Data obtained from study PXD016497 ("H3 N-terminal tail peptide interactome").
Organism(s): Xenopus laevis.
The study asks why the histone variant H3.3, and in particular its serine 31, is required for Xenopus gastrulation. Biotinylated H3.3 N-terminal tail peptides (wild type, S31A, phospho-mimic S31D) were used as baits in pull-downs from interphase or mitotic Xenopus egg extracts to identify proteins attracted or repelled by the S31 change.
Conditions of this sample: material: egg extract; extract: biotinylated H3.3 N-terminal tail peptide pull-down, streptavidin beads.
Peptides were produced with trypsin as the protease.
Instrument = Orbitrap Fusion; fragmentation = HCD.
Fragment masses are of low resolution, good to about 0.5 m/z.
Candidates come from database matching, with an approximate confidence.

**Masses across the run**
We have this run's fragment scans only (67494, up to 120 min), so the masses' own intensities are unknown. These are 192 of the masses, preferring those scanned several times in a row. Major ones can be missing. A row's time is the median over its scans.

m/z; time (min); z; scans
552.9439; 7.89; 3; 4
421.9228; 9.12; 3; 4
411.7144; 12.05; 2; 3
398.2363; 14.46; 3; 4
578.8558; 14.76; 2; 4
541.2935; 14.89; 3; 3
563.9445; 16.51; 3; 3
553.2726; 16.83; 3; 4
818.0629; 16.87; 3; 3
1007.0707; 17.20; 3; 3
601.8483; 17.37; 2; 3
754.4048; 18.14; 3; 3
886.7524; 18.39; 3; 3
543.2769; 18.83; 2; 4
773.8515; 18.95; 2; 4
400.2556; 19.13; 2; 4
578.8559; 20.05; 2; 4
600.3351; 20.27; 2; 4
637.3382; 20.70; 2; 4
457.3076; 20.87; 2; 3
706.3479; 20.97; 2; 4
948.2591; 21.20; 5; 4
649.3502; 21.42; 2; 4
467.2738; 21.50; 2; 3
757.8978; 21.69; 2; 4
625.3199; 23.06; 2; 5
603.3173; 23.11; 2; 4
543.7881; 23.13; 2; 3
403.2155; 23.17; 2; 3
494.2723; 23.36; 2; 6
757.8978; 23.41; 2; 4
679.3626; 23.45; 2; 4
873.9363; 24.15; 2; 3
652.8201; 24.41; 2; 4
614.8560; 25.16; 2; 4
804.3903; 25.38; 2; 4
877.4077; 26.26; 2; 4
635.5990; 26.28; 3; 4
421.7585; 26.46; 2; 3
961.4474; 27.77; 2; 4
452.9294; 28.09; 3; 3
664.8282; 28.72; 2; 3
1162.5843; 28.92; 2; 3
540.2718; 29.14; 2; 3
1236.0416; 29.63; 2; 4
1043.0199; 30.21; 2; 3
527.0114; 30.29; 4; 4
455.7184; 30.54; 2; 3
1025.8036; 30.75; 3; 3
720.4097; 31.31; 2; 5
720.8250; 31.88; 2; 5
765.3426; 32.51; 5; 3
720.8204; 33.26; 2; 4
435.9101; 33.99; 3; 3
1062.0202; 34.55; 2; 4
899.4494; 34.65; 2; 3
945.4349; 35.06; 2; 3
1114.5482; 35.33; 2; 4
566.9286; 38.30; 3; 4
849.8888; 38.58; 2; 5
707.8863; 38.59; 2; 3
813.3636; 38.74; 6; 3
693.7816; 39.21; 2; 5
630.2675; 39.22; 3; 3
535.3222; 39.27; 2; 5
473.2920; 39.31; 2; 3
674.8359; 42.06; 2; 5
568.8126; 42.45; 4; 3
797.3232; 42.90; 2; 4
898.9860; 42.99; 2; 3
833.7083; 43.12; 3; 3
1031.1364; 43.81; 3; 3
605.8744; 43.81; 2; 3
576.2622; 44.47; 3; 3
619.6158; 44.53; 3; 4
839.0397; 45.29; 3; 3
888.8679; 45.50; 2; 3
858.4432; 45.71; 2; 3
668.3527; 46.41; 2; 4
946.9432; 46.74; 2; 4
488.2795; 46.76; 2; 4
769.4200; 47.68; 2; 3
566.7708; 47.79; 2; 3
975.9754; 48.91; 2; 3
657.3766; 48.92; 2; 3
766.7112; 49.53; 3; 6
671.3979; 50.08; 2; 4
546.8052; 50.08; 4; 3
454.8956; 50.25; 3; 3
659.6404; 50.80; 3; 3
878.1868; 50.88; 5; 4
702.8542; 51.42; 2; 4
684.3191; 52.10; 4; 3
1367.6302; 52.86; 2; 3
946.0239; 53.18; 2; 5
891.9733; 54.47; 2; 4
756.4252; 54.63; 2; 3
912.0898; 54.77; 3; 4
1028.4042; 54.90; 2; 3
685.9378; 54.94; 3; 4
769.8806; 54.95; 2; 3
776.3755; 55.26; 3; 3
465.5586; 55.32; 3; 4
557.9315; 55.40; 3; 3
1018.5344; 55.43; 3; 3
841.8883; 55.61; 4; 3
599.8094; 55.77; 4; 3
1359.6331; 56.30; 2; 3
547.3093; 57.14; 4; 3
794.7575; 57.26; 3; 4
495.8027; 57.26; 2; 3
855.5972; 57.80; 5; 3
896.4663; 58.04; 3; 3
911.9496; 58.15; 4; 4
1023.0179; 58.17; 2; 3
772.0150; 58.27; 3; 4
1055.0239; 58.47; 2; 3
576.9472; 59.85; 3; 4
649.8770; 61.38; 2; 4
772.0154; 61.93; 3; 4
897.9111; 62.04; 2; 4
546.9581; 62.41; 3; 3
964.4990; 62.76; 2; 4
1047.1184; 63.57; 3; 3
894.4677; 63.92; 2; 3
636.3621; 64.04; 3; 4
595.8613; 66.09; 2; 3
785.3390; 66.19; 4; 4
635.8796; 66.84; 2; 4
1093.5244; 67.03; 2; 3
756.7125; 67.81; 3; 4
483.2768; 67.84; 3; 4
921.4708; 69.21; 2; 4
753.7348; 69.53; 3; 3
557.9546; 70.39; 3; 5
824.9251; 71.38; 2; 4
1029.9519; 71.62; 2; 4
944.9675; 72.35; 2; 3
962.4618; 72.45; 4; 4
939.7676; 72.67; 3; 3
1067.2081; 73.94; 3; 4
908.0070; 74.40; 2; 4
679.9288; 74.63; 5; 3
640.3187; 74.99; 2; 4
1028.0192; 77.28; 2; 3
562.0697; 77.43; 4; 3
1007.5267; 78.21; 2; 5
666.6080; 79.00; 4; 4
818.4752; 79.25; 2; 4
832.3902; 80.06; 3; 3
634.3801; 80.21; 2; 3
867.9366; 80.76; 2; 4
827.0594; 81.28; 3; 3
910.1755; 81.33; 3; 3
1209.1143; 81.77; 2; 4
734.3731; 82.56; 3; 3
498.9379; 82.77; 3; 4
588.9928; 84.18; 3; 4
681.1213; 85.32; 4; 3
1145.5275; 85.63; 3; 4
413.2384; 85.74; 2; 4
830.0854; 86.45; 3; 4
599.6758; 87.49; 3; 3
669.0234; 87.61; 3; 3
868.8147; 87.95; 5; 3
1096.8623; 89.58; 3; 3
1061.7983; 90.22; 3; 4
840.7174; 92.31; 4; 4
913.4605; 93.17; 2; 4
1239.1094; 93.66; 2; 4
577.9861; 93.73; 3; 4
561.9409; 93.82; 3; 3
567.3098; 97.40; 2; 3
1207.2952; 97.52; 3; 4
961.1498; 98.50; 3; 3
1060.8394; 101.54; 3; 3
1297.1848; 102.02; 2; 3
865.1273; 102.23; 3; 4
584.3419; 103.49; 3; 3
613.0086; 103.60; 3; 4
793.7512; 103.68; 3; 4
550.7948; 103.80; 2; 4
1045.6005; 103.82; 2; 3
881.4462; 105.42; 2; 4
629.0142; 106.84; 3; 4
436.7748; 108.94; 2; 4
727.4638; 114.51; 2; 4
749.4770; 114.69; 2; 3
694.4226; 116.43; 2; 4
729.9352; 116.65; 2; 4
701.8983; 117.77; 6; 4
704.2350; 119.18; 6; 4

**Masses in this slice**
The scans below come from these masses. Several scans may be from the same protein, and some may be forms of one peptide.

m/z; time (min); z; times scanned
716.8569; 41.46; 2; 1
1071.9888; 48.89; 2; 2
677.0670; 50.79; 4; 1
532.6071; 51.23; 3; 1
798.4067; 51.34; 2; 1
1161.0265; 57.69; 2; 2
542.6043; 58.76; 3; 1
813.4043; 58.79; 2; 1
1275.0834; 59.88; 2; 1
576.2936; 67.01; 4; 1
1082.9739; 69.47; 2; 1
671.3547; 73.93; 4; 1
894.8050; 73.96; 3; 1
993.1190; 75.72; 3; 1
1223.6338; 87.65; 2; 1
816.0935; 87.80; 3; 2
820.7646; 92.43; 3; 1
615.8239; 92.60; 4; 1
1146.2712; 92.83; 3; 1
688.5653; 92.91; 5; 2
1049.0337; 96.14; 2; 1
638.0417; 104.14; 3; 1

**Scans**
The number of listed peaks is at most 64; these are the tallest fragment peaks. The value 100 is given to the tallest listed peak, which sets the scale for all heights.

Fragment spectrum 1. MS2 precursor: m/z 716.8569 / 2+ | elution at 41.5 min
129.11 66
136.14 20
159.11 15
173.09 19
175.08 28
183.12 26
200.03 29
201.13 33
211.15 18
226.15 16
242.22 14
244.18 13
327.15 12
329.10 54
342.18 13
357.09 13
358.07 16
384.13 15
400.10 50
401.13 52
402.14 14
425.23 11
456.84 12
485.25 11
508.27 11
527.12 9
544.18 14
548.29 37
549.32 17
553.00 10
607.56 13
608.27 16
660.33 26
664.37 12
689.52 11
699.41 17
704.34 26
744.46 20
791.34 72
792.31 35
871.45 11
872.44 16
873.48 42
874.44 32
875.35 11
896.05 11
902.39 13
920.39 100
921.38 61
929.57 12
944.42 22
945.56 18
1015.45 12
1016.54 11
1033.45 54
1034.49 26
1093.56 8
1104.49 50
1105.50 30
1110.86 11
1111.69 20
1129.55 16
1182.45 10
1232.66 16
Ranking:
- AEQAIESGVFPER: 0.99
Source protein: Phosphatidylinositol 4-kinase type 2-beta (pi4k2b, Q6DCQ8)
Explained peaks: 920.39 y8, 791.34 y7, 921.38 y8+i, 1033.45 y9, 329.10 b3, 401.13 y3, 400.10 b4, 1104.49 y10, 548.29 y4, 792.31 y7+i, 201.13 b2, 1105.50 y10+i, 175.08 y1, 1034.49 y9+i, 704.34 y6, 183.12 b2-H2O, 173.09 a2, 549.32 y4+i, 1232.66 y11, 1129.55 b11, 384.13 y3-NH3, 402.14 y3+i, 902.39 y8-H2O, 1015.45 b10-NH3 or y9-H2O, 485.25 a5, 553.00 y10^2

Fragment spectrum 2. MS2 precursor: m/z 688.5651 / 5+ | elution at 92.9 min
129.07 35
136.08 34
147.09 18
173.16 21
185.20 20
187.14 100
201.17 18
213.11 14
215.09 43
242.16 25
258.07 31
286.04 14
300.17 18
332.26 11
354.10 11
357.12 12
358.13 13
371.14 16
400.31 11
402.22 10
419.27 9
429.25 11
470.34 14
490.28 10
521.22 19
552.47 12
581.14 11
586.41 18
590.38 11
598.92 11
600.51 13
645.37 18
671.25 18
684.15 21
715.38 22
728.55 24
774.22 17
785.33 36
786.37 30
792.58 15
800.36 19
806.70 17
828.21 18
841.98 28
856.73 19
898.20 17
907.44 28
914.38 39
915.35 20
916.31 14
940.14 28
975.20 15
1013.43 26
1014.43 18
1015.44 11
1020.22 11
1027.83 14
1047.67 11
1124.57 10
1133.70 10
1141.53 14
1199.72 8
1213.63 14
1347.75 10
Ranking:
- TLAAIKEQSGDVKEAASILQELQVETYGSMVK with an M+2 precursor: 0.98
Source protein: 26S proteasome non-ATPase regulatory subunit 12 (Psmd12, Q7ZTL2)
Explained peaks: 187.14 a2, 215.09 b2, 914.38 y8, 785.33 y7, 129.07 y1-H2O, 136.08 immonium Y, 258.07 a3, 907.44 b18^2, 1013.43 y9, 684.15 y6, 915.35 y8+i, 521.22 y5, 1014.43 y9+i, 147.09 y1, 671.25 b13^2, 1027.83 b20^2 or y28^3, 1141.53 y10, 286.04 b3, 470.34 b5, 1213.63 b12, 357.12 b4

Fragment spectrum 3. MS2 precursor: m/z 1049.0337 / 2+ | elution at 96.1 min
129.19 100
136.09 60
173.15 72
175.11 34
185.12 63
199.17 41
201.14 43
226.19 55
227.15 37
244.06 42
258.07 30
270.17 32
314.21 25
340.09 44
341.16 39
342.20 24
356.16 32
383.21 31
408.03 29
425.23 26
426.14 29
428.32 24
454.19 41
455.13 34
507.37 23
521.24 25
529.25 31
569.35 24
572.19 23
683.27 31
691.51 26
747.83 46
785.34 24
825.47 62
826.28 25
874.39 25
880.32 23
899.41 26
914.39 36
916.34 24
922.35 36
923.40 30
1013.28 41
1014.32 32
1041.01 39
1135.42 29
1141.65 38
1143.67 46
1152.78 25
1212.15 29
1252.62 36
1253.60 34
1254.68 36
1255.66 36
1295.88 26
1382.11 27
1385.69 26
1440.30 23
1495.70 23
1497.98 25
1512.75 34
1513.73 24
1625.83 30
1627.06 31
Ranking:
- EAASILQELQVETYGSMVK with an M+1 precursor: 0.45
- EAASILQ[Deamidated]ELQVETYGSMVK: 0.40
The 1 Da shift has two readings: isotope or deamidation.
Source protein: 26S proteasome non-ATPase regulatory subunit 12 (Psmd12, Q7ZTL2)
Explained peaks for the first candidate: 129.19 y1-H2O, 173.15 a2, 825.47 b8-NH3, 136.09 immonium Y, 201.14 b2, 244.06 a3, 1013.28 y9, 454.19 b5-H2O, 1141.65 y10, 1254.68 y11, 1255.66 y11+i, 914.39 y8, 1014.32 y9+i, 521.24 y5, 826.28 b8-NH3+i, 785.34 y7, 507.37 y9^2

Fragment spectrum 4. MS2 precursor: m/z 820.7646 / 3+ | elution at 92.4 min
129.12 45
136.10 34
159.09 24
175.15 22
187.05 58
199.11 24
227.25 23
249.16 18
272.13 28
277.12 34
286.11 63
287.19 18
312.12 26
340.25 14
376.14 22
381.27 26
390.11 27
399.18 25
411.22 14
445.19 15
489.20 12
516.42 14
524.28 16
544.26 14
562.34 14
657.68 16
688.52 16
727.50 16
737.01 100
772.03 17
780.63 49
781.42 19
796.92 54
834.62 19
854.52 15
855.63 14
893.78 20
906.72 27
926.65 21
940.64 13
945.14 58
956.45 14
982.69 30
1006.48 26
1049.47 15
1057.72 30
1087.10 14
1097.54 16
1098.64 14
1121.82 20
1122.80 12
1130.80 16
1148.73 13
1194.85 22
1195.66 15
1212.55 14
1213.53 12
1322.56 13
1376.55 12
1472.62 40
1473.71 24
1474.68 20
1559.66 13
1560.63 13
Ranking:
- SVVLYIILSPYDNEQSDLVHR: 0.99
Source protein: 26S proteasome non-ATPase regulatory subunit 12 (XELAEV_18044260mg, A0A974BYQ1)
Explained peaks: 737.01 y12^2, 286.11 b3, 187.05 b2, 780.63 y13^2, 1472.62 y12, 136.10 immonium Y, 312.12 y2, 381.27 b4-H2O, 399.18 b4, 159.09 a2, 1473.71 y12+i, 175.15 y1, 893.78 y15^2, 1097.54 y9, 688.52 y11^2, 524.28 y4, 854.52 y7, 1212.55 y10, 544.26 b5-H2O, 1098.64 y9+i, 411.22 y3, 562.34 b5, 1560.63 y13+i, 1559.66 y13, 1213.53 y10+i

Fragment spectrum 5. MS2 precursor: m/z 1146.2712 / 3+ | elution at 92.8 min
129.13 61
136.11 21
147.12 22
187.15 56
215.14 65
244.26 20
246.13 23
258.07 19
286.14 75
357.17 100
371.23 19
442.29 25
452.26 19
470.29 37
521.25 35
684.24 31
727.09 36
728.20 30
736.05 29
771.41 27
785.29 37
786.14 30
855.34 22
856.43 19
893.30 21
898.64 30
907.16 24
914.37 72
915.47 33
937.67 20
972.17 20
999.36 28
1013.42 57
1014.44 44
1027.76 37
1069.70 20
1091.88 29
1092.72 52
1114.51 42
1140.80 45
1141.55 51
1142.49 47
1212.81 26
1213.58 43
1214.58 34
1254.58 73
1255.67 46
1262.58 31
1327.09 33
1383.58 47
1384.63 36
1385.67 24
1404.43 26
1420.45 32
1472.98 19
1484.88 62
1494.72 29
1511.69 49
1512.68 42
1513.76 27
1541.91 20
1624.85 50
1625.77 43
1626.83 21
Ranking:
- TLAAIKEQSGDVKEAASILQELQVETYGSMVK: 0.99
Source protein: 26S proteasome non-ATPase regulatory subunit 12 (Psmd12, Q7ZTL2)
Explained peaks: 357.17 b4, 286.14 b3, 1254.58 y11, 914.37 y8, 215.14 b2, 129.13 y1-H2O, 1013.42 y9, 187.15 a2, 1141.55 y10, 1624.85 y14, 1511.69 y13, 1383.58 y12, 1255.67 y11+i, 1014.44 y9+i, 1213.58 b12, 1625.77 y14+i, 1512.68 y13+i, 1114.51 b11, 1027.76 b20^2 or y28^3, 785.29 y7, 470.29 b5, 1384.63 y12+i, 521.25 y5, 1214.58 b12+i, 1327.09 b25^2, 915.47 y8+i, 1420.45 y26^2, 684.24 y6, 1262.58 b24^2, 736.05 b14^2, 1494.72 y13-NH3, 999.36 b10, 771.41 b15^2, 1212.81 b23^2, 442.29 a5, 907.16 b18^2, 246.13 y2, 855.34 b8 or y24-H2O^3, 147.12 y1, 136.11 immonium Y, 1541.91 b15, 452.26 b5-H2O, 258.07 a3

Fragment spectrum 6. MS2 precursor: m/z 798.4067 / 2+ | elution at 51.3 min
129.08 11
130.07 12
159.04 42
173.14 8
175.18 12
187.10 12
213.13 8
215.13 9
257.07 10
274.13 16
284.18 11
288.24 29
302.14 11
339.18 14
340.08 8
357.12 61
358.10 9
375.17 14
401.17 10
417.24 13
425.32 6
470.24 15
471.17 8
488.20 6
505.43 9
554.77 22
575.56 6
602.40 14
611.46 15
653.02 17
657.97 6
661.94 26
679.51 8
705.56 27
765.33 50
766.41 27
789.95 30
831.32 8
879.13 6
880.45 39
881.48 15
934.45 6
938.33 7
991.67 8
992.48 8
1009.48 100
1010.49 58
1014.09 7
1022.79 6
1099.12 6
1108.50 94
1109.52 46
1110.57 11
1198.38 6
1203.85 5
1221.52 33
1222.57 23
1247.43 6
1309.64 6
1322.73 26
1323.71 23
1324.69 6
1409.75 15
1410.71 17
Ranking:
- WSTLVEDYGKELR: 0.99
Source protein: 26S proteasome non-ATPase regulatory subunit 12 (Psmd12, Q7ZTL2)
Explained peaks: 1009.48 y8, 1108.50 y9, 357.12 b3-H2O, 1010.49 y8+i, 765.33 y6, 1109.52 y9+i, 880.45 y7, 1221.52 y10, 288.24 y2, 766.41 y6+i, 705.56 y12^2, 1322.73 y11, 661.94 y11^2, 1323.71 y11+i, 1222.57 y10+i, 554.77 y9^2, 653.02 y11-H2O^2, 1410.71 y12+i, 274.13 b2, 1409.75 y12, 470.24 b4-H2O, 611.46 y10^2, 881.48 y7+i, 602.40 y5, 375.17 b3, 417.24 y3, 175.18 y1, 257.07 b2-NH3, 358.10 b3-H2O+i, 505.43 y8^2, 831.32 b7, 488.20 b4

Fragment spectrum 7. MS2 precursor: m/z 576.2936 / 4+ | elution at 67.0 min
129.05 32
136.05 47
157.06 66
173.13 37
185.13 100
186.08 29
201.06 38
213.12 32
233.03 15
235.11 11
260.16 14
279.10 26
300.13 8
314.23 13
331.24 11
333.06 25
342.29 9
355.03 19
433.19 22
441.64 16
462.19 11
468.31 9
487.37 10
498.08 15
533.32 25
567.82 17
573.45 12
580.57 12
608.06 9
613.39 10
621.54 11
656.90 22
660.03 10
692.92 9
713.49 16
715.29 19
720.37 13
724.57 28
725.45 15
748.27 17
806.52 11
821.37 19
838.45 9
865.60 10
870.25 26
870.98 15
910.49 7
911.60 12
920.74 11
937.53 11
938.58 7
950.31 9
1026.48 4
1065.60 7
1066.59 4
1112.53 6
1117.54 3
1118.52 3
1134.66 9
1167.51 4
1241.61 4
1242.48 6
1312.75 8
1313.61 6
Ranking:
- AIYDTPCILAESDKWQHALK: 0.99
Source protein: 26S proteasome non-ATPase regulatory subunit 12 (Psmd12, Q7ZTL2)
Explained peaks: 185.13 b2, 157.06 a2, 136.05 immonium Y, 129.05 y1-H2O, 870.25 y15^2, 656.90 y11^2, 821.37 y14^2, 713.49 y12^2, 260.16 y2, 314.23 y3-NH3, 911.60 y16-H2O^2, 580.57 y15^3, 621.54 y10^2, 331.24 y3, 920.74 y16^2, 468.31 y4, 1312.75 y11, 910.49 y7, 1112.53 y9, 1313.61 y11+i, 1241.61 y10

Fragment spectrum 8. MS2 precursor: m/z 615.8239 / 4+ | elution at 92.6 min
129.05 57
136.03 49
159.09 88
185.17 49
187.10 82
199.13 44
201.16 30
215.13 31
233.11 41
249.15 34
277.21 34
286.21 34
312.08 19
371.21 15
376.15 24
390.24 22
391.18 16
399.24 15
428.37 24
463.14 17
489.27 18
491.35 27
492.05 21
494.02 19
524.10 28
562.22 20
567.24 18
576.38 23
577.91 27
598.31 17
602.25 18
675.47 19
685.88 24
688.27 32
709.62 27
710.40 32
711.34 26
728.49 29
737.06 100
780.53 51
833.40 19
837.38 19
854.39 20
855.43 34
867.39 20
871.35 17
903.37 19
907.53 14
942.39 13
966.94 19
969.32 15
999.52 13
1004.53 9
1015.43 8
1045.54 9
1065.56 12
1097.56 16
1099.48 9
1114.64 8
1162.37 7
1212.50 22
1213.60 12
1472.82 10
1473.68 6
The same neutral mass as scan 4, in a different charge state and at about the same time. The peaks in common include scan 4's y2, y4, y7, y9, y10, y12, y12^2 and y13^2.
Ranking:
- SVVLYIILSPYDNEQSDLVHR: 0.99
Source protein: 26S proteasome non-ATPase regulatory subunit 12 (XELAEV_18044260mg, A0A974BYQ1)
Explained peaks: 737.06 y12^2, 159.09 a2, 187.10 b2, 780.53 y13^2, 136.03 immonium Y, 286.21 b3, 688.27 y11^2 or y17^3, 524.10 y4, 1212.50 y10, 854.39 y7, 562.22 b5, 837.38 y7-NH3 or y14^2, 312.08 y2, 675.47 b6, 1097.56 y9, 399.24 b4, 969.32 b17^2, 371.21 a4, 1213.60 y10+i, 1472.82 y12, 1473.68 y12+i

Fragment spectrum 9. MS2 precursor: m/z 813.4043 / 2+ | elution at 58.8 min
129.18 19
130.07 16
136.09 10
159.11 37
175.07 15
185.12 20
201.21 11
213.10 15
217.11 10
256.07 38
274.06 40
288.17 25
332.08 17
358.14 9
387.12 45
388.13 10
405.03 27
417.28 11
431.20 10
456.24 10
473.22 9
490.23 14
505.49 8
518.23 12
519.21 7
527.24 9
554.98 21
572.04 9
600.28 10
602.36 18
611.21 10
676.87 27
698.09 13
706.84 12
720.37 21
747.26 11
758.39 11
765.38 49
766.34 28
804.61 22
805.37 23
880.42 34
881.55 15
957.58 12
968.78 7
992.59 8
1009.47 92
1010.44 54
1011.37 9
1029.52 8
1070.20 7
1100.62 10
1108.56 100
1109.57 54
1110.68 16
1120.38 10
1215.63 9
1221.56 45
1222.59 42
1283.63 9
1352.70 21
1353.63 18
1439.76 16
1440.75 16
Ranking:
- WSMLVEDYGKELR: 0.99
Source protein: 26S proteasome non-ATPase regulatory subunit 12 (XELAEV_18044260mg, A0A974BYQ1)
Explained peaks: 1108.56 y9, 1009.47 y8, 1010.44 y8+i, 1109.57 y9+i, 765.38 y6, 387.12 b3-H2O, 1221.56 y10, 1222.59 y10+i, 274.06 b2, 256.07 b2-H2O, 880.42 y7, 766.34 y6+i, 676.87 y11^2, 405.03 b3, 288.17 y2, 804.61 prec-H2O^2, 1352.70 y11, 720.37 y12^2, 554.98 y9^2, 1353.63 y11+i, 602.36 y5, 1439.76 y12, 1440.75 y12+i, 881.55 y7+i, 175.07 y1, 490.23 a4, 518.23 b4, 417.28 y3, 611.21 y10^2, 388.13 b3-H2O+i, 136.09 immonium Y, 600.28 b5-NH3, 527.24 y4-H2O, 505.49 y8^2, 992.59 y8-NH3

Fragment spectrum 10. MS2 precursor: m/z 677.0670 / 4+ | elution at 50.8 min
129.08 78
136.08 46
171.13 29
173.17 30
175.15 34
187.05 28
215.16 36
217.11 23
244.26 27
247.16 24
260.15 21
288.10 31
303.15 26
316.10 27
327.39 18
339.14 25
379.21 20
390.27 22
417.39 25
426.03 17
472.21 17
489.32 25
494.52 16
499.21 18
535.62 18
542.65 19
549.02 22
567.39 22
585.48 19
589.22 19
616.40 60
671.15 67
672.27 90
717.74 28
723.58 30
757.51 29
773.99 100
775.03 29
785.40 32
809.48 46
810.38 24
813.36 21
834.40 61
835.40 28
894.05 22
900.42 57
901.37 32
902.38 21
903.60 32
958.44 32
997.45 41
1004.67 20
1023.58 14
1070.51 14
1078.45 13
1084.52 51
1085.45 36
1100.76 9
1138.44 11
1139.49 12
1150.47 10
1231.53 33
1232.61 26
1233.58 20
Ranking:
- ELREGSLDSTATDVFSYSEEGEKR: 0.99
Source protein: 26S proteasome non-ATPase regulatory subunit 12 (Psmd12, Q7ZTL2)
Explained peaks: 773.99 y13^2, 672.27 b6, 834.40 y7, 616.40 y10^2, 900.42 b8, 1084.52 y9, 136.08 immonium Y, 809.48 y14^2, 997.45 y8, 215.16 a2, 1085.45 y9+i, 175.15 y1, 1231.53 y10, 901.37 b8+i, 903.60 y16^2, 785.40 b7, 723.58 y12^2, 835.40 y7+i, 303.15 y2, 1232.61 y10+i, 489.32 y4, 499.21 y8^2, 472.21 y4-NH3, 494.52 b9^2, 1070.51 b10-H2O

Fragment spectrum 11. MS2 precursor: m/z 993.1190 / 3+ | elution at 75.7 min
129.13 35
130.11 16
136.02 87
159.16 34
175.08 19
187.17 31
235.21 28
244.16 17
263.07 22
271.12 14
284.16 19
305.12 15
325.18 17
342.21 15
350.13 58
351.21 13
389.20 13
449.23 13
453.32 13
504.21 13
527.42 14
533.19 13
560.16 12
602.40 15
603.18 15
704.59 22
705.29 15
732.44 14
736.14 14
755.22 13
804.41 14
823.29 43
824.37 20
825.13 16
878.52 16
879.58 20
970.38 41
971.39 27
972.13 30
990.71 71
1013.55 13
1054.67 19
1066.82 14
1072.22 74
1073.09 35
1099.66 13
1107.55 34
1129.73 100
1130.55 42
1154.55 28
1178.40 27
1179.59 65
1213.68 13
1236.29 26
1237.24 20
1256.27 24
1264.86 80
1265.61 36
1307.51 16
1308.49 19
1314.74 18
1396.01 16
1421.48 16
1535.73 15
Ranking:
- SVYVGNVDYGSTAQDLEAHFSSCGSINR with an M+1 precursor: 0.80
- SVYVGNVDYGSTAQ[Deamidated]DLEAHFSSCGSINR: 0.05
The 1 Da shift has two readings: isotope or deamidation.
Source protein: a variant or close relative of Embryonic polyadenylate-binding protein 2-A (Pabpn1l-a, Q804A5)
Explained peaks for the first candidate: 1129.73 y21^2, 136.02 immonium Y, 1264.86 y24^2, 1072.22 y20^2, 990.71 y19^2, 350.13 b3, 823.29 y8, 970.38 y9, 159.16 a2, 1107.55 y10, 187.17 b2, 971.39 y9+i, 1178.40 y11, 1236.29 y23^2, 824.37 y8+i, 175.08 y1, 325.18 y6^2, 1307.51 y12, 1396.01 y26^2, 603.18 b6-NH3, 602.40 b6-H2O, 1535.73 y14, 736.14 y7, 271.12 y2-H2O, 351.21 b3+i, 449.23 b4

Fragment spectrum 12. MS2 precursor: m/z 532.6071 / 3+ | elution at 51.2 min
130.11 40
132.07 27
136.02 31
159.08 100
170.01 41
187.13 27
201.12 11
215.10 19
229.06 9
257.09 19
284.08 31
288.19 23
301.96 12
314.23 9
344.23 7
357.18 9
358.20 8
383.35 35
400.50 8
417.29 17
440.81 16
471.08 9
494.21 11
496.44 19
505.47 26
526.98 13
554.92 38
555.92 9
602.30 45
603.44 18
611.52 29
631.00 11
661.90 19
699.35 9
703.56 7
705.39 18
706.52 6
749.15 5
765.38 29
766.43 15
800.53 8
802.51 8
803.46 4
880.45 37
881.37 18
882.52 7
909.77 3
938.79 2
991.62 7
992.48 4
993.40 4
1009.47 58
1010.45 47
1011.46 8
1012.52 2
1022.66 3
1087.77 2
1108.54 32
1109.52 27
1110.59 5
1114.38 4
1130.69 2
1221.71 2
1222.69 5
The same neutral mass as scan 6, in a different charge state and at about the same time. Recurring here: that scan's y8, y8^2, y9, y9^2, y10, y10^2, y11^2 and y12^2.
Ranking:
- WSTLVEDYGKELR: 0.99
Source protein: 26S proteasome non-ATPase regulatory subunit 12 (Psmd12, Q7ZTL2)
Explained peaks: 159.08 immonium W, 1009.47 y8, 1010.45 y8+i, 602.30 y5, 554.92 y9^2, 880.45 y7, 383.35 y6^2, 1108.54 y9, 136.02 immonium Y, 611.52 y10^2, 765.38 y6, 1109.52 y9+i, 505.47 y8^2, 288.19 y2, 257.09 b2-NH3, 661.90 y11^2, 496.44 y8-H2O^2, 603.44 y5+i, 705.39 y12^2, 881.37 y7+i, 417.29 y3, 440.81 y7^2, 766.43 y6+i, 526.98 prec-H2O^3, 301.96 y5^2, 357.18 b3-H2O, 1221.71 y10

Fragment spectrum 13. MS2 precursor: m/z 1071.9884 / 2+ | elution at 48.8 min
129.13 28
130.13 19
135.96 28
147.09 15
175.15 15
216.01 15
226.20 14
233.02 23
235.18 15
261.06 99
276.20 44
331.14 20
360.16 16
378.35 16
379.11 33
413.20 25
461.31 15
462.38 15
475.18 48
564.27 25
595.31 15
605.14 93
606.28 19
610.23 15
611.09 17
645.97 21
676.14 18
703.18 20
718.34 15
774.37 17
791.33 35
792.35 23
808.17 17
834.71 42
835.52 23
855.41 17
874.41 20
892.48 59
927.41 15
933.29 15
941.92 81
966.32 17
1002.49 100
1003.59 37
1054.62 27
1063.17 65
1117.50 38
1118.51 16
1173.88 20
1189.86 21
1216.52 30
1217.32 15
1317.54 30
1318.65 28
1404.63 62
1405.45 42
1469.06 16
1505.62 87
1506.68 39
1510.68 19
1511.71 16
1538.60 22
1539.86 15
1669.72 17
Ranking:
- MEVDYTSTVDQRLPECEK: 0.99
Source protein: 26S proteasome non-ATPase regulatory subunit 12 (XELAEV_18044260mg, A0A974BYQ1)
Explained peaks: 1002.49 y8, 261.06 b2, 605.14 y5, 1505.62 y13, 941.92 y16^2, 1063.17 prec-H2O^2, 1404.63 y12, 892.48 y15^2, 475.18 b4, 276.20 y2, 834.71 y14^2, 1405.45 y12+i, 1506.68 y13+i, 1117.50 y9, 1003.59 y8+i, 379.11 y3, 1216.52 y10, 1317.54 y11, 135.96 immonium Y, 129.13 y1-H2O, 1318.65 y11+i, 233.02 a2, 1538.60 b13, 874.41 y7, 606.28 y5+i, 1510.68 a13, 808.17 b7-H2O, 360.16 b3, 1118.51 y9+i, 718.34 y6, 610.23 a5, 927.41 b8, 147.09 y1

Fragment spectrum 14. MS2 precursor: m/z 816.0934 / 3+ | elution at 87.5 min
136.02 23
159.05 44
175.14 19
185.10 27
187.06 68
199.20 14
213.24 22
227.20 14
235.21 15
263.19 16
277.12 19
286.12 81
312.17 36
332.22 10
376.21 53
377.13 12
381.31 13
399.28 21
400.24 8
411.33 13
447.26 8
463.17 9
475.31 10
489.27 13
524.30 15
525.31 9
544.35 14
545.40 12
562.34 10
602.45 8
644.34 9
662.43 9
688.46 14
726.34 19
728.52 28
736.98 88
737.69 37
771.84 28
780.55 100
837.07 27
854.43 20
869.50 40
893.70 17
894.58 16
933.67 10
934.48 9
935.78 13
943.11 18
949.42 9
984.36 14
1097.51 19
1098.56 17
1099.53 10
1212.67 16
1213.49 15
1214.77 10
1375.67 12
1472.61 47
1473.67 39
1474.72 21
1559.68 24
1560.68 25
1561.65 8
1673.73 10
Ranking:
- SVVLYVILSPYDNEQSDLVHR: 0.99
Source protein: 26S proteasome non-ATPase regulatory subunit 12 (Psmd12, Q7ZTL2)
Explained peaks: 780.55 y13^2, 736.98 y12^2, 286.12 b3, 187.06 b2, 1472.61 y12, 159.05 a2, 869.50 b8-H2O, 1473.67 y12+i, 312.17 y2, 771.84 y13-NH3^2 or y13-H2O^2, 837.07 y14^2, 1560.68 y13+i, 1559.68 y13, 136.02 immonium Y, 399.28 b4, 854.43 y7, 726.34 y6, 1097.51 y9, 175.14 y1, 943.11 y16^2, 893.70 y15^2, 1098.56 y9+i, 1212.67 y10, 1213.49 y10+i, 524.30 y4, 688.46 y11^2, 544.35 b5-H2O, 381.31 b4-H2O, 411.33 y3, 1375.67 y11, 562.34 b5

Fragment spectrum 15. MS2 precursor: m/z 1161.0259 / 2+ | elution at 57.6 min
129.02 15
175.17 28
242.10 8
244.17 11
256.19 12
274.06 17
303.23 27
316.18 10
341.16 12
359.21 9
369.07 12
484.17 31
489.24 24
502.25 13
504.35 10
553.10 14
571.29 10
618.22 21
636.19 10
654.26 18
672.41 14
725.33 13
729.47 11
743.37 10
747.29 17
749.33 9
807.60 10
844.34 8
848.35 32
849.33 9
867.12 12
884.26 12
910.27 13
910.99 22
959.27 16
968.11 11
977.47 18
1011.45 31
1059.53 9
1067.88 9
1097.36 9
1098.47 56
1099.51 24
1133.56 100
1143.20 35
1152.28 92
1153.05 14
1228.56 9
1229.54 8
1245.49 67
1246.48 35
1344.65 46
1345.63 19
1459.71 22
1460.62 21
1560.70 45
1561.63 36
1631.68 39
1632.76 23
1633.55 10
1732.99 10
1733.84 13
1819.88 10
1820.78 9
Ranking:
- EGSLDSTATDVFSYTEEGEKR: 0.99
Source protein: 26S proteasome non-ATPase regulatory subunit 12 (XELAEV_18044260mg, A0A974BYQ1)
Explained peaks: 1152.28 prec-H2O^2, 1245.49 y10, 1098.47 y9, 1344.65 y11, 1560.70 y13, 1631.68 y14, 1561.63 y13+i, 1246.48 y10+i, 848.35 y7, 1011.45 y8, 484.17 b5-H2O, 175.17 y1, 303.23 y2, 489.24 y4, 1099.51 y9+i, 1632.76 y14+i, 1459.71 y12, 1460.62 y12+i, 618.22 y5, 1345.63 y11+i, 977.47 b10, 274.06 b3, 747.29 y6, 959.27 b10-H2O, 502.25 b5, 256.19 b3-H2O, 867.12 y15^2, 369.07 b4-H2O, 968.11 y17^2, 571.29 b6-H2O, 1819.88 y16, 743.37 b8-H2O, 1820.78 y16+i, 1228.56 y10-NH3, 1067.88 y19^2, 359.21 a4, 849.33 y7+i, 844.34 b9-H2O, 1229.54 y10-NH3+i

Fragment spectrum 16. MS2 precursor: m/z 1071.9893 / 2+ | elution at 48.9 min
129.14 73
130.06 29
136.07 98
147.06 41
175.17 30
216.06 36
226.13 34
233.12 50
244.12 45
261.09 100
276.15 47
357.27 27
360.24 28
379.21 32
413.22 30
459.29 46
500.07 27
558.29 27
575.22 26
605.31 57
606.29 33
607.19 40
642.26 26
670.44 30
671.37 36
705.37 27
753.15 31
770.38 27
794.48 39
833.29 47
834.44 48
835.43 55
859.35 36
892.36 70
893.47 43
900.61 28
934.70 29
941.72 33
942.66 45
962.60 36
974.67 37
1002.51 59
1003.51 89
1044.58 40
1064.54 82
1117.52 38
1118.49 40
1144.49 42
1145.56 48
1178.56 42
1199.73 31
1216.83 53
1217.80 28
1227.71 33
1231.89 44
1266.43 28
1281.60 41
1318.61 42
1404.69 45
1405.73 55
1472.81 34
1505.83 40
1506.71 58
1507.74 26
The same precursor as scan 13 and at about the same time. Recurring here: scan 13's y2, y3, y5, y8, y9, y12, y13 and y15^2.
Ranking:
- MEVDYTSTVDQRLPECEK: 0.99
Source protein: 26S proteasome non-ATPase regulatory subunit 12 (XELAEV_18044260mg, A0A974BYQ1)
Explained peaks: 261.09 b2, 136.07 immonium Y, 129.14 y1-H2O, 892.36 y15^2, 1002.51 y8, 605.31 y5, 233.12 a2, 276.15 y2, 1404.69 y12, 147.06 y1, 1505.83 y13, 1117.52 y9, 379.21 y3, 934.70 b16^2, 360.24 b3

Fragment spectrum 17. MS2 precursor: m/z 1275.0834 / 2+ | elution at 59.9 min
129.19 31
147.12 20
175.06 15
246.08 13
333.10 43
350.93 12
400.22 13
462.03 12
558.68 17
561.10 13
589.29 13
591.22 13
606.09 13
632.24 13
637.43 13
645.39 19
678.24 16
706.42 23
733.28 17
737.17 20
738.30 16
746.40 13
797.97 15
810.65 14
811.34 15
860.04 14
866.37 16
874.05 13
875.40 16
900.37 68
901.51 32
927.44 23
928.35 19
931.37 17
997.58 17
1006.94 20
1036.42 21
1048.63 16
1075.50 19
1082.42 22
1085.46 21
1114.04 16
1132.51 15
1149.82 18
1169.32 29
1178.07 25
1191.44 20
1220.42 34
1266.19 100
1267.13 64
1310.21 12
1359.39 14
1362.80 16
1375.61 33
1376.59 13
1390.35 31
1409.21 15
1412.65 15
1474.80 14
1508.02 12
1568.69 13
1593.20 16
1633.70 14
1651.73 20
Against scan 10, this peptide measures about 156.09 Da lighter. Shared peaks include scan 10's b8. Moved by the same mass: scan 10's y2 to 147.12 (y1 here), y4 to 333.10 (y3 here), y7 to 678.24 (y6 here), y9 to 928.35 (y8 here), y10 to 1075.50 (y9 here).
Ranking:
- ELREGSLDSTATDVFSYSEEGEK: 0.99
Source protein: 26S proteasome non-ATPase regulatory subunit 12 (Psmd12, Q7ZTL2)
Explained peaks: 1266.19 prec-H2O^2, 900.37 b8, 333.10 y3, 1375.61 b13, 901.51 b8+i, 129.19 y1-H2O, 147.12 y1, 928.35 y8, 645.39 y11^2, 1075.50 y9, 678.24 y6, 811.34 b15^2, 1474.80 b14, 1376.59 b13+i, 591.22 y5

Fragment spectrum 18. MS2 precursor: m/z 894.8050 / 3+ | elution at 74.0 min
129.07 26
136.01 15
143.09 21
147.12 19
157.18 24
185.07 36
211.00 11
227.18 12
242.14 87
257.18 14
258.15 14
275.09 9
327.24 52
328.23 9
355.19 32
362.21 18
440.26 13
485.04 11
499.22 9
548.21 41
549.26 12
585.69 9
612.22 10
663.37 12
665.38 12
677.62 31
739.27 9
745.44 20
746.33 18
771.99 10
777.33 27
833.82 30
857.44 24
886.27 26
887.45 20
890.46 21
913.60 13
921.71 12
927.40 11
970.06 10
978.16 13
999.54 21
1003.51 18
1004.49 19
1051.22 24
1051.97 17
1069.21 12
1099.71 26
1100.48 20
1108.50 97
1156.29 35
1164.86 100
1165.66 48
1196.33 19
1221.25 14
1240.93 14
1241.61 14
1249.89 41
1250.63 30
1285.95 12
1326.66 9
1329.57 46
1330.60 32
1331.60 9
Ranking:
- LAGIINFQRPKDPNDLLNDWSQK: 0.99
Source protein: 26S proteasome non-ATPase regulatory subunit 12 (Psmd12, Q7ZTL2)
Explained peaks: 1164.86 y19^2, 1108.50 y18^2, 242.14 b3, 327.24 a4, 1329.57 y11, 1249.89 y21^2, 548.21 y4, 185.07 b2, 1330.60 y11+i, 355.19 b4, 677.62 b12^2, 833.82 y21^3, 777.33 y6, 129.07 y1-H2O, 857.44 b8, 157.18 a2, 1051.22 y17^2, 890.46 y7, 147.12 y1, 362.21 y3, 1003.51 y8, 257.18 y2-H2O, 1221.25 y20^2, 913.60 y15^2, 440.26 a5, 665.38 y11^2, 663.37 y5, 549.26 y4+i, 739.27 y18^3, 275.09 y2

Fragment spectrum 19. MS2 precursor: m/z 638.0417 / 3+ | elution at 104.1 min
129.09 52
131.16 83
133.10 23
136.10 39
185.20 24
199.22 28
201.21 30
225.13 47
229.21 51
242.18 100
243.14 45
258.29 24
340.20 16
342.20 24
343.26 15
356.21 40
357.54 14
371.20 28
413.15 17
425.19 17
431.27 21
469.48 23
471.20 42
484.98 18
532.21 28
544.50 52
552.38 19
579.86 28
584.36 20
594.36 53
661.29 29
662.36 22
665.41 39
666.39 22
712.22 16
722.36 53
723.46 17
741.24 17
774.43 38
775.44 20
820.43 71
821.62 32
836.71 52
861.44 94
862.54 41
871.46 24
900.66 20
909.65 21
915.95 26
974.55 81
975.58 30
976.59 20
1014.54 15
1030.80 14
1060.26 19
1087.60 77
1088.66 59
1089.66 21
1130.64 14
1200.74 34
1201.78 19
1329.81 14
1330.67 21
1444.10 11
Ranking:
- LQEVIEILLSLEKQTR: 0.99
Source protein: 26S proteasome non-ATPase regulatory subunit 12 (Psmd12, Q7ZTL2)
Explained peaks: 242.18 b2, 861.44 y7, 974.55 y8, 1087.60 y9, 1088.66 y9+i, 722.36 y12^2, 544.50 y9^2, 225.13 b2-NH3, 862.54 y7+i, 665.41 y11^2, 774.43 y6, 1200.74 y10, 975.58 y8+i, 661.29 y5, 371.20 b3, 532.21 y4, 431.27 y7^2, 775.44 y6+i, 1201.78 y10+i, 1329.81 y11

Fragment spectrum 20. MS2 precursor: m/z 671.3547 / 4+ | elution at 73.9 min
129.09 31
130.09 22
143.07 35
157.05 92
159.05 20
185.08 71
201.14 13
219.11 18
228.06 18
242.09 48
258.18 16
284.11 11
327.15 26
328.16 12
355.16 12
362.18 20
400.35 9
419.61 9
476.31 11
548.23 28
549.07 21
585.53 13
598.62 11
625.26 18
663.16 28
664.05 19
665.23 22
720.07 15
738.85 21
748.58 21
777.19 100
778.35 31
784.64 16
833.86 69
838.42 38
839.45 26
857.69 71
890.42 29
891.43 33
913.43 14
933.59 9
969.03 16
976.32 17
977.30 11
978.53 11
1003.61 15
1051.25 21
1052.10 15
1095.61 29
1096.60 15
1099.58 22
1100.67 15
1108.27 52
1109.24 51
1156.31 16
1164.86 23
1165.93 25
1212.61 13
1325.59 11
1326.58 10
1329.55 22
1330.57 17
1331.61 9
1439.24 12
The same neutral mass as scan 18, at another charge and at about the same time. The peaks in common include scan 18's y8, y11, y11^2, y15^2, y17^2, y18^2, y19^2 and y21^3.
Ranking:
- LAGIINFQRPKDPNDLLNDWSQK: 0.99
Source protein: 26S proteasome non-ATPase regulatory subunit 12 (Psmd12, Q7ZTL2)
Explained peaks: 777.19 y6, 157.05 a2, 185.08 b2, 833.86 y21^3, 1108.27 y18^2, 242.09 b3, 129.09 y1-H2O, 778.35 y6+i, 890.42 y7, 548.23 y4, 663.16 y5, 327.15 a4, 1164.86 y19^2, 1329.55 y11, 665.23 y11^2, 1051.25 y17^2, 159.05 immonium W, 362.18 y3, 1330.57 y11+i, 258.18 y2-NH3, 1003.61 y8, 913.43 y15^2, 355.16 b4, 598.62 b16^3

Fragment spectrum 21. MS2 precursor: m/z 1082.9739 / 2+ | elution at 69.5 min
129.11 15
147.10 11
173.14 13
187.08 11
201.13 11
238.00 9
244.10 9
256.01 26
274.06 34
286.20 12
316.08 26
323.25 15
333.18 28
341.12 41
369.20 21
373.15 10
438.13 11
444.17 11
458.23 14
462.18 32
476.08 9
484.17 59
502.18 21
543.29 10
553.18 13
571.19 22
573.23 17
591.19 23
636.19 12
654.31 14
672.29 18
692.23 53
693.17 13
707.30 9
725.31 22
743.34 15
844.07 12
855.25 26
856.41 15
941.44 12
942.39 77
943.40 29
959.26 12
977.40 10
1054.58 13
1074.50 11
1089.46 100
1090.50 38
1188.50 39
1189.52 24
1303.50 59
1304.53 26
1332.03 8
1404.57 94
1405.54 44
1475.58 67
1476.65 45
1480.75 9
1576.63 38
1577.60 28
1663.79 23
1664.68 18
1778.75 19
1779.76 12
Compared with scan 15, this peptide measures about 156.10 Da lighter. Recurring here: scan 15's b3, b5 and b10. Shifted by that mass: that scan's y2 to 147.10 (y1 here), y4 to 333.18 (y3 here), y5 to 462.18 (y4 here), y6 to 591.19 (y5 here), y7 to 692.23 (y6 here).
Ranking:
- EGSLDSTATDVFSYTEEGEK: 0.99
Source protein: 26S proteasome non-ATPase regulatory subunit 12 (XELAEV_18044260mg, A0A974BYQ1)
Explained peaks: 1089.46 y9, 1404.57 y12, 942.39 y8, 1475.58 y13, 484.17 b5-H2O, 1303.50 y11, 692.23 y6, 1476.65 y13+i, 1405.54 y12+i, 1188.50 y10, 1090.50 y9+i, 1576.63 y14, 274.06 b3, 462.18 y4, 943.40 y8+i, 1577.60 y14+i, 333.18 y3, 1304.53 y11+i, 855.25 y7, 256.01 b3-H2O, 316.08 y3-NH3, 1189.52 y10+i, 591.19 y5, 1663.79 y15, 571.19 b6-H2O, 502.18 b5, 369.20 b4-H2O, 1778.75 y16, 672.29 b7-H2O, 1664.68 y15+i, 573.23 y5-H2O, 856.41 y7+i, 129.11 y1-H2O, 743.34 b8-H2O, 693.17 y6+i, 1779.76 y16+i, 959.26 b10-H2O, 444.17 y4-H2O, 147.10 y1, 187.08 b2, 977.40 b10

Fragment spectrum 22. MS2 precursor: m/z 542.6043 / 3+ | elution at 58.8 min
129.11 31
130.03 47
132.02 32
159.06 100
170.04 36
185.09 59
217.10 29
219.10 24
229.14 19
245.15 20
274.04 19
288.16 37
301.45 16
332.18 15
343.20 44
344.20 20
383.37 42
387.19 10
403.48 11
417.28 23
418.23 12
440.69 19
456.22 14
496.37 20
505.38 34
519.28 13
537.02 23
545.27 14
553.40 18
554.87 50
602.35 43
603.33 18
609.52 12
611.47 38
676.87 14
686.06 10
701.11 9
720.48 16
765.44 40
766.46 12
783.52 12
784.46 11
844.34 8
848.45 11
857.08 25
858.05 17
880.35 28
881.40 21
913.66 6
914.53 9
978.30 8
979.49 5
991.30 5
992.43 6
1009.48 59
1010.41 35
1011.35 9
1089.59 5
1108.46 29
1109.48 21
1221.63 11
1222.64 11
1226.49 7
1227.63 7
The same neutral mass as scan 9, in a different charge state and at about the same time. The peaks in common include scan 9's y8, y8^2, y9, y9^2, y10, y10^2, y11^2 and y12^2.
Ranking:
- WSMLVEDYGKELR: 0.99
Source protein: 26S proteasome non-ATPase regulatory subunit 12 (XELAEV_18044260mg, A0A974BYQ1)
Explained peaks: 159.06 immonium W, 1009.48 y8, 554.87 y9^2, 602.35 y5, 383.37 y6^2, 765.44 y6, 611.47 y10^2, 288.16 y2, 1010.41 y8+i, 505.38 y8^2, 1108.46 y9, 880.35 y7, 417.28 y3, 1109.48 y9+i, 496.37 y8-H2O^2, 274.04 b2, 440.69 y7^2, 603.33 y5+i, 720.48 y12^2, 545.27 y4, 676.87 y11^2, 766.46 y6+i, 1221.63 y10, 387.19 b3-H2O, 992.43 y8-NH3

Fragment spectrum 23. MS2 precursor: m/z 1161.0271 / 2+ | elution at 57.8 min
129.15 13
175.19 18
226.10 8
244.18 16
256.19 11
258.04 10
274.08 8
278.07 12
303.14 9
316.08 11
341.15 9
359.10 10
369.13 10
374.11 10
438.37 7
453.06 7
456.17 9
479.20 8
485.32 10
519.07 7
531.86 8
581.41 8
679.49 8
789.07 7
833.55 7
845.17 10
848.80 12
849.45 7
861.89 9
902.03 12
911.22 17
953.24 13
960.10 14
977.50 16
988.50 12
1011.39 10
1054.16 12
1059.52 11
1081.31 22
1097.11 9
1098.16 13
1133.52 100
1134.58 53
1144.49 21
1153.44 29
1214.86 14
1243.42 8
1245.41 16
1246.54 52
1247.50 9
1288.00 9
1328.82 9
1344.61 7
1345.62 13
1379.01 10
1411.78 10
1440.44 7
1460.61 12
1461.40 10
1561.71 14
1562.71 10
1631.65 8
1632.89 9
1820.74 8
Same precursor as scan 15 and at about the same time. The peaks in common include scan 15's b3, b10, y1, y2, y8, y10, y11 and y14.
Ranking:
- EGSLDSTATDVFSYTEEGEKR: 0.99
Source protein: 26S proteasome non-ATPase regulatory subunit 12 (XELAEV_18044260mg, A0A974BYQ1)
Explained peaks: 175.19 y1, 977.50 b10, 1245.41 y10, 256.19 b3-H2O, 1011.39 y8, 369.13 b4-H2O, 359.10 a4, 303.14 y2, 1631.65 y14, 274.08 b3, 1344.61 y11

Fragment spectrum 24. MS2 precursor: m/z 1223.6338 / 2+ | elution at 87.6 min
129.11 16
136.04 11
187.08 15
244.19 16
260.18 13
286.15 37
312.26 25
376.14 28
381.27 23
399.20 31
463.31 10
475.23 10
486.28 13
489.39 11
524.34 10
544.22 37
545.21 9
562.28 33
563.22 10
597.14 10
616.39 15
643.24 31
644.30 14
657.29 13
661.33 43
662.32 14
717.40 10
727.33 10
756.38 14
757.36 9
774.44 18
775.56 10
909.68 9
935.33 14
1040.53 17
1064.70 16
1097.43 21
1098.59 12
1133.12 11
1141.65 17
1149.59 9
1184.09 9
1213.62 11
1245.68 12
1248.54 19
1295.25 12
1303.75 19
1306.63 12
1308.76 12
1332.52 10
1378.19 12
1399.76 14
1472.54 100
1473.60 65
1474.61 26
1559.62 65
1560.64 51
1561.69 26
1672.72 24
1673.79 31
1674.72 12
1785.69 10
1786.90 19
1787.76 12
The same neutral mass as scan 14, in a different charge state and at about the same time. Recurring here: that scan's b3, b4, b5, y2, y4, y9, y12 and y13.
Ranking:
- SVVLYVILSPYDNEQSDLVHR: 0.99
Source protein: 26S proteasome non-ATPase regulatory subunit 12 (Psmd12, Q7ZTL2)
Explained peaks: 1472.54 y12, 1559.62 y13, 1473.60 y12+i, 1560.64 y13+i, 661.33 b6, 544.22 b5-H2O, 286.15 b3, 562.28 b5, 399.20 b4, 643.24 b6-H2O, 1673.79 y14+i, 312.26 y2, 1672.72 y14, 381.27 b4-H2O, 1097.43 y9, 774.44 b7, 187.08 b2, 662.32 b6+i, 756.38 b7-H2O, 644.30 b6-H2O+i, 1098.59 y9+i, 136.04 immonium Y, 563.22 b5+i, 775.56 b7+i, 524.34 y4, 1785.69 y15, 545.21 b5-H2O+i

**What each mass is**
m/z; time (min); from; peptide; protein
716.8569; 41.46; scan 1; AEQAIESGVFPER; pi4k2b
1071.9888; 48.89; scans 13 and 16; MEVDYTSTVDQRLPECEK; 26S proteasome non-ATPase regulatory subunit 12 (A0A974BYQ1)
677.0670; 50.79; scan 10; ELREGSLDSTATDVFSYSEEGEKR; Psmd12
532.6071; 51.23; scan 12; WSTLVEDYGKELR; Psmd12
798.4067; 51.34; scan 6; WSTLVEDYGKELR; Psmd12
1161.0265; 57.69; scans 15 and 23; EGSLDSTATDVFSYTEEGEKR; 26S proteasome non-ATPase regulatory subunit 12 (A0A974BYQ1)
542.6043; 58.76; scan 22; WSMLVEDYGKELR; 26S proteasome non-ATPase regulatory subunit 12 (A0A974BYQ1)
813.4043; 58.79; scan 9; WSMLVEDYGKELR; 26S proteasome non-ATPase regulatory subunit 12 (A0A974BYQ1)
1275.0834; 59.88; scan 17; ELREGSLDSTATDVFSYSEEGEK; Psmd12
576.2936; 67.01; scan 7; AIYDTPCILAESDKWQHALK; Psmd12
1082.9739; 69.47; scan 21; EGSLDSTATDVFSYTEEGEK; 26S proteasome non-ATPase regulatory subunit 12 (A0A974BYQ1)
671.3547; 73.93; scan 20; LAGIINFQRPKDPNDLLNDWSQK; Psmd12
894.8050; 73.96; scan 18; LAGIINFQRPKDPNDLLNDWSQK; Psmd12
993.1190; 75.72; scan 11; SVYVGNVDYGSTAQDLEAHFSSCGSINR with an M+1 precursor (uncertain); a variant or close relative of Pabpn1l-a
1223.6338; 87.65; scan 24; SVVLYVILSPYDNEQSDLVHR; Psmd12
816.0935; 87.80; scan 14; SVVLYVILSPYDNEQSDLVHR; Psmd12
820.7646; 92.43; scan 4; SVVLYIILSPYDNEQSDLVHR; 26S proteasome non-ATPase regulatory subunit 12 (A0A974BYQ1)
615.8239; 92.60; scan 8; SVVLYIILSPYDNEQSDLVHR; 26S proteasome non-ATPase regulatory subunit 12 (A0A974BYQ1)
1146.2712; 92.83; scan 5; TLAAIKEQSGDVKEAASILQELQVETYGSMVK; Psmd12
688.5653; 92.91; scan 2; TLAAIKEQSGDVKEAASILQELQVETYGSMVK with an M+2 precursor; Psmd12
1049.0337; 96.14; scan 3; EAASILQELQVETYGSMVK with an M+1 precursor (uncertain); Psmd12
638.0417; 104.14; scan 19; LQEVIEILLSLEKQTR; Psmd12

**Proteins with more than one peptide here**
- Scans 2, 3, 5, 6, 7, 10, 12, 14, 17, 18, 19, 20 and 24: 9 peptides of 26S proteasome non-ATPase regulatory subunit 12 (Psmd12, Q7ZTL2). These scans cover residues 52-67, 160-191, 261-301, 329-362 and 421-443 of its 468 residues.
- Scans 4, 8, 9, 13, 15, 16, 21, 22 and 23: 5 peptides of 26S proteasome non-ATPase regulatory subunit 12 (XELAEV_18044260mg, A0A974BYQ1). These scans cover residues 15-32, 268-288 and 316-349 of its 455 residues.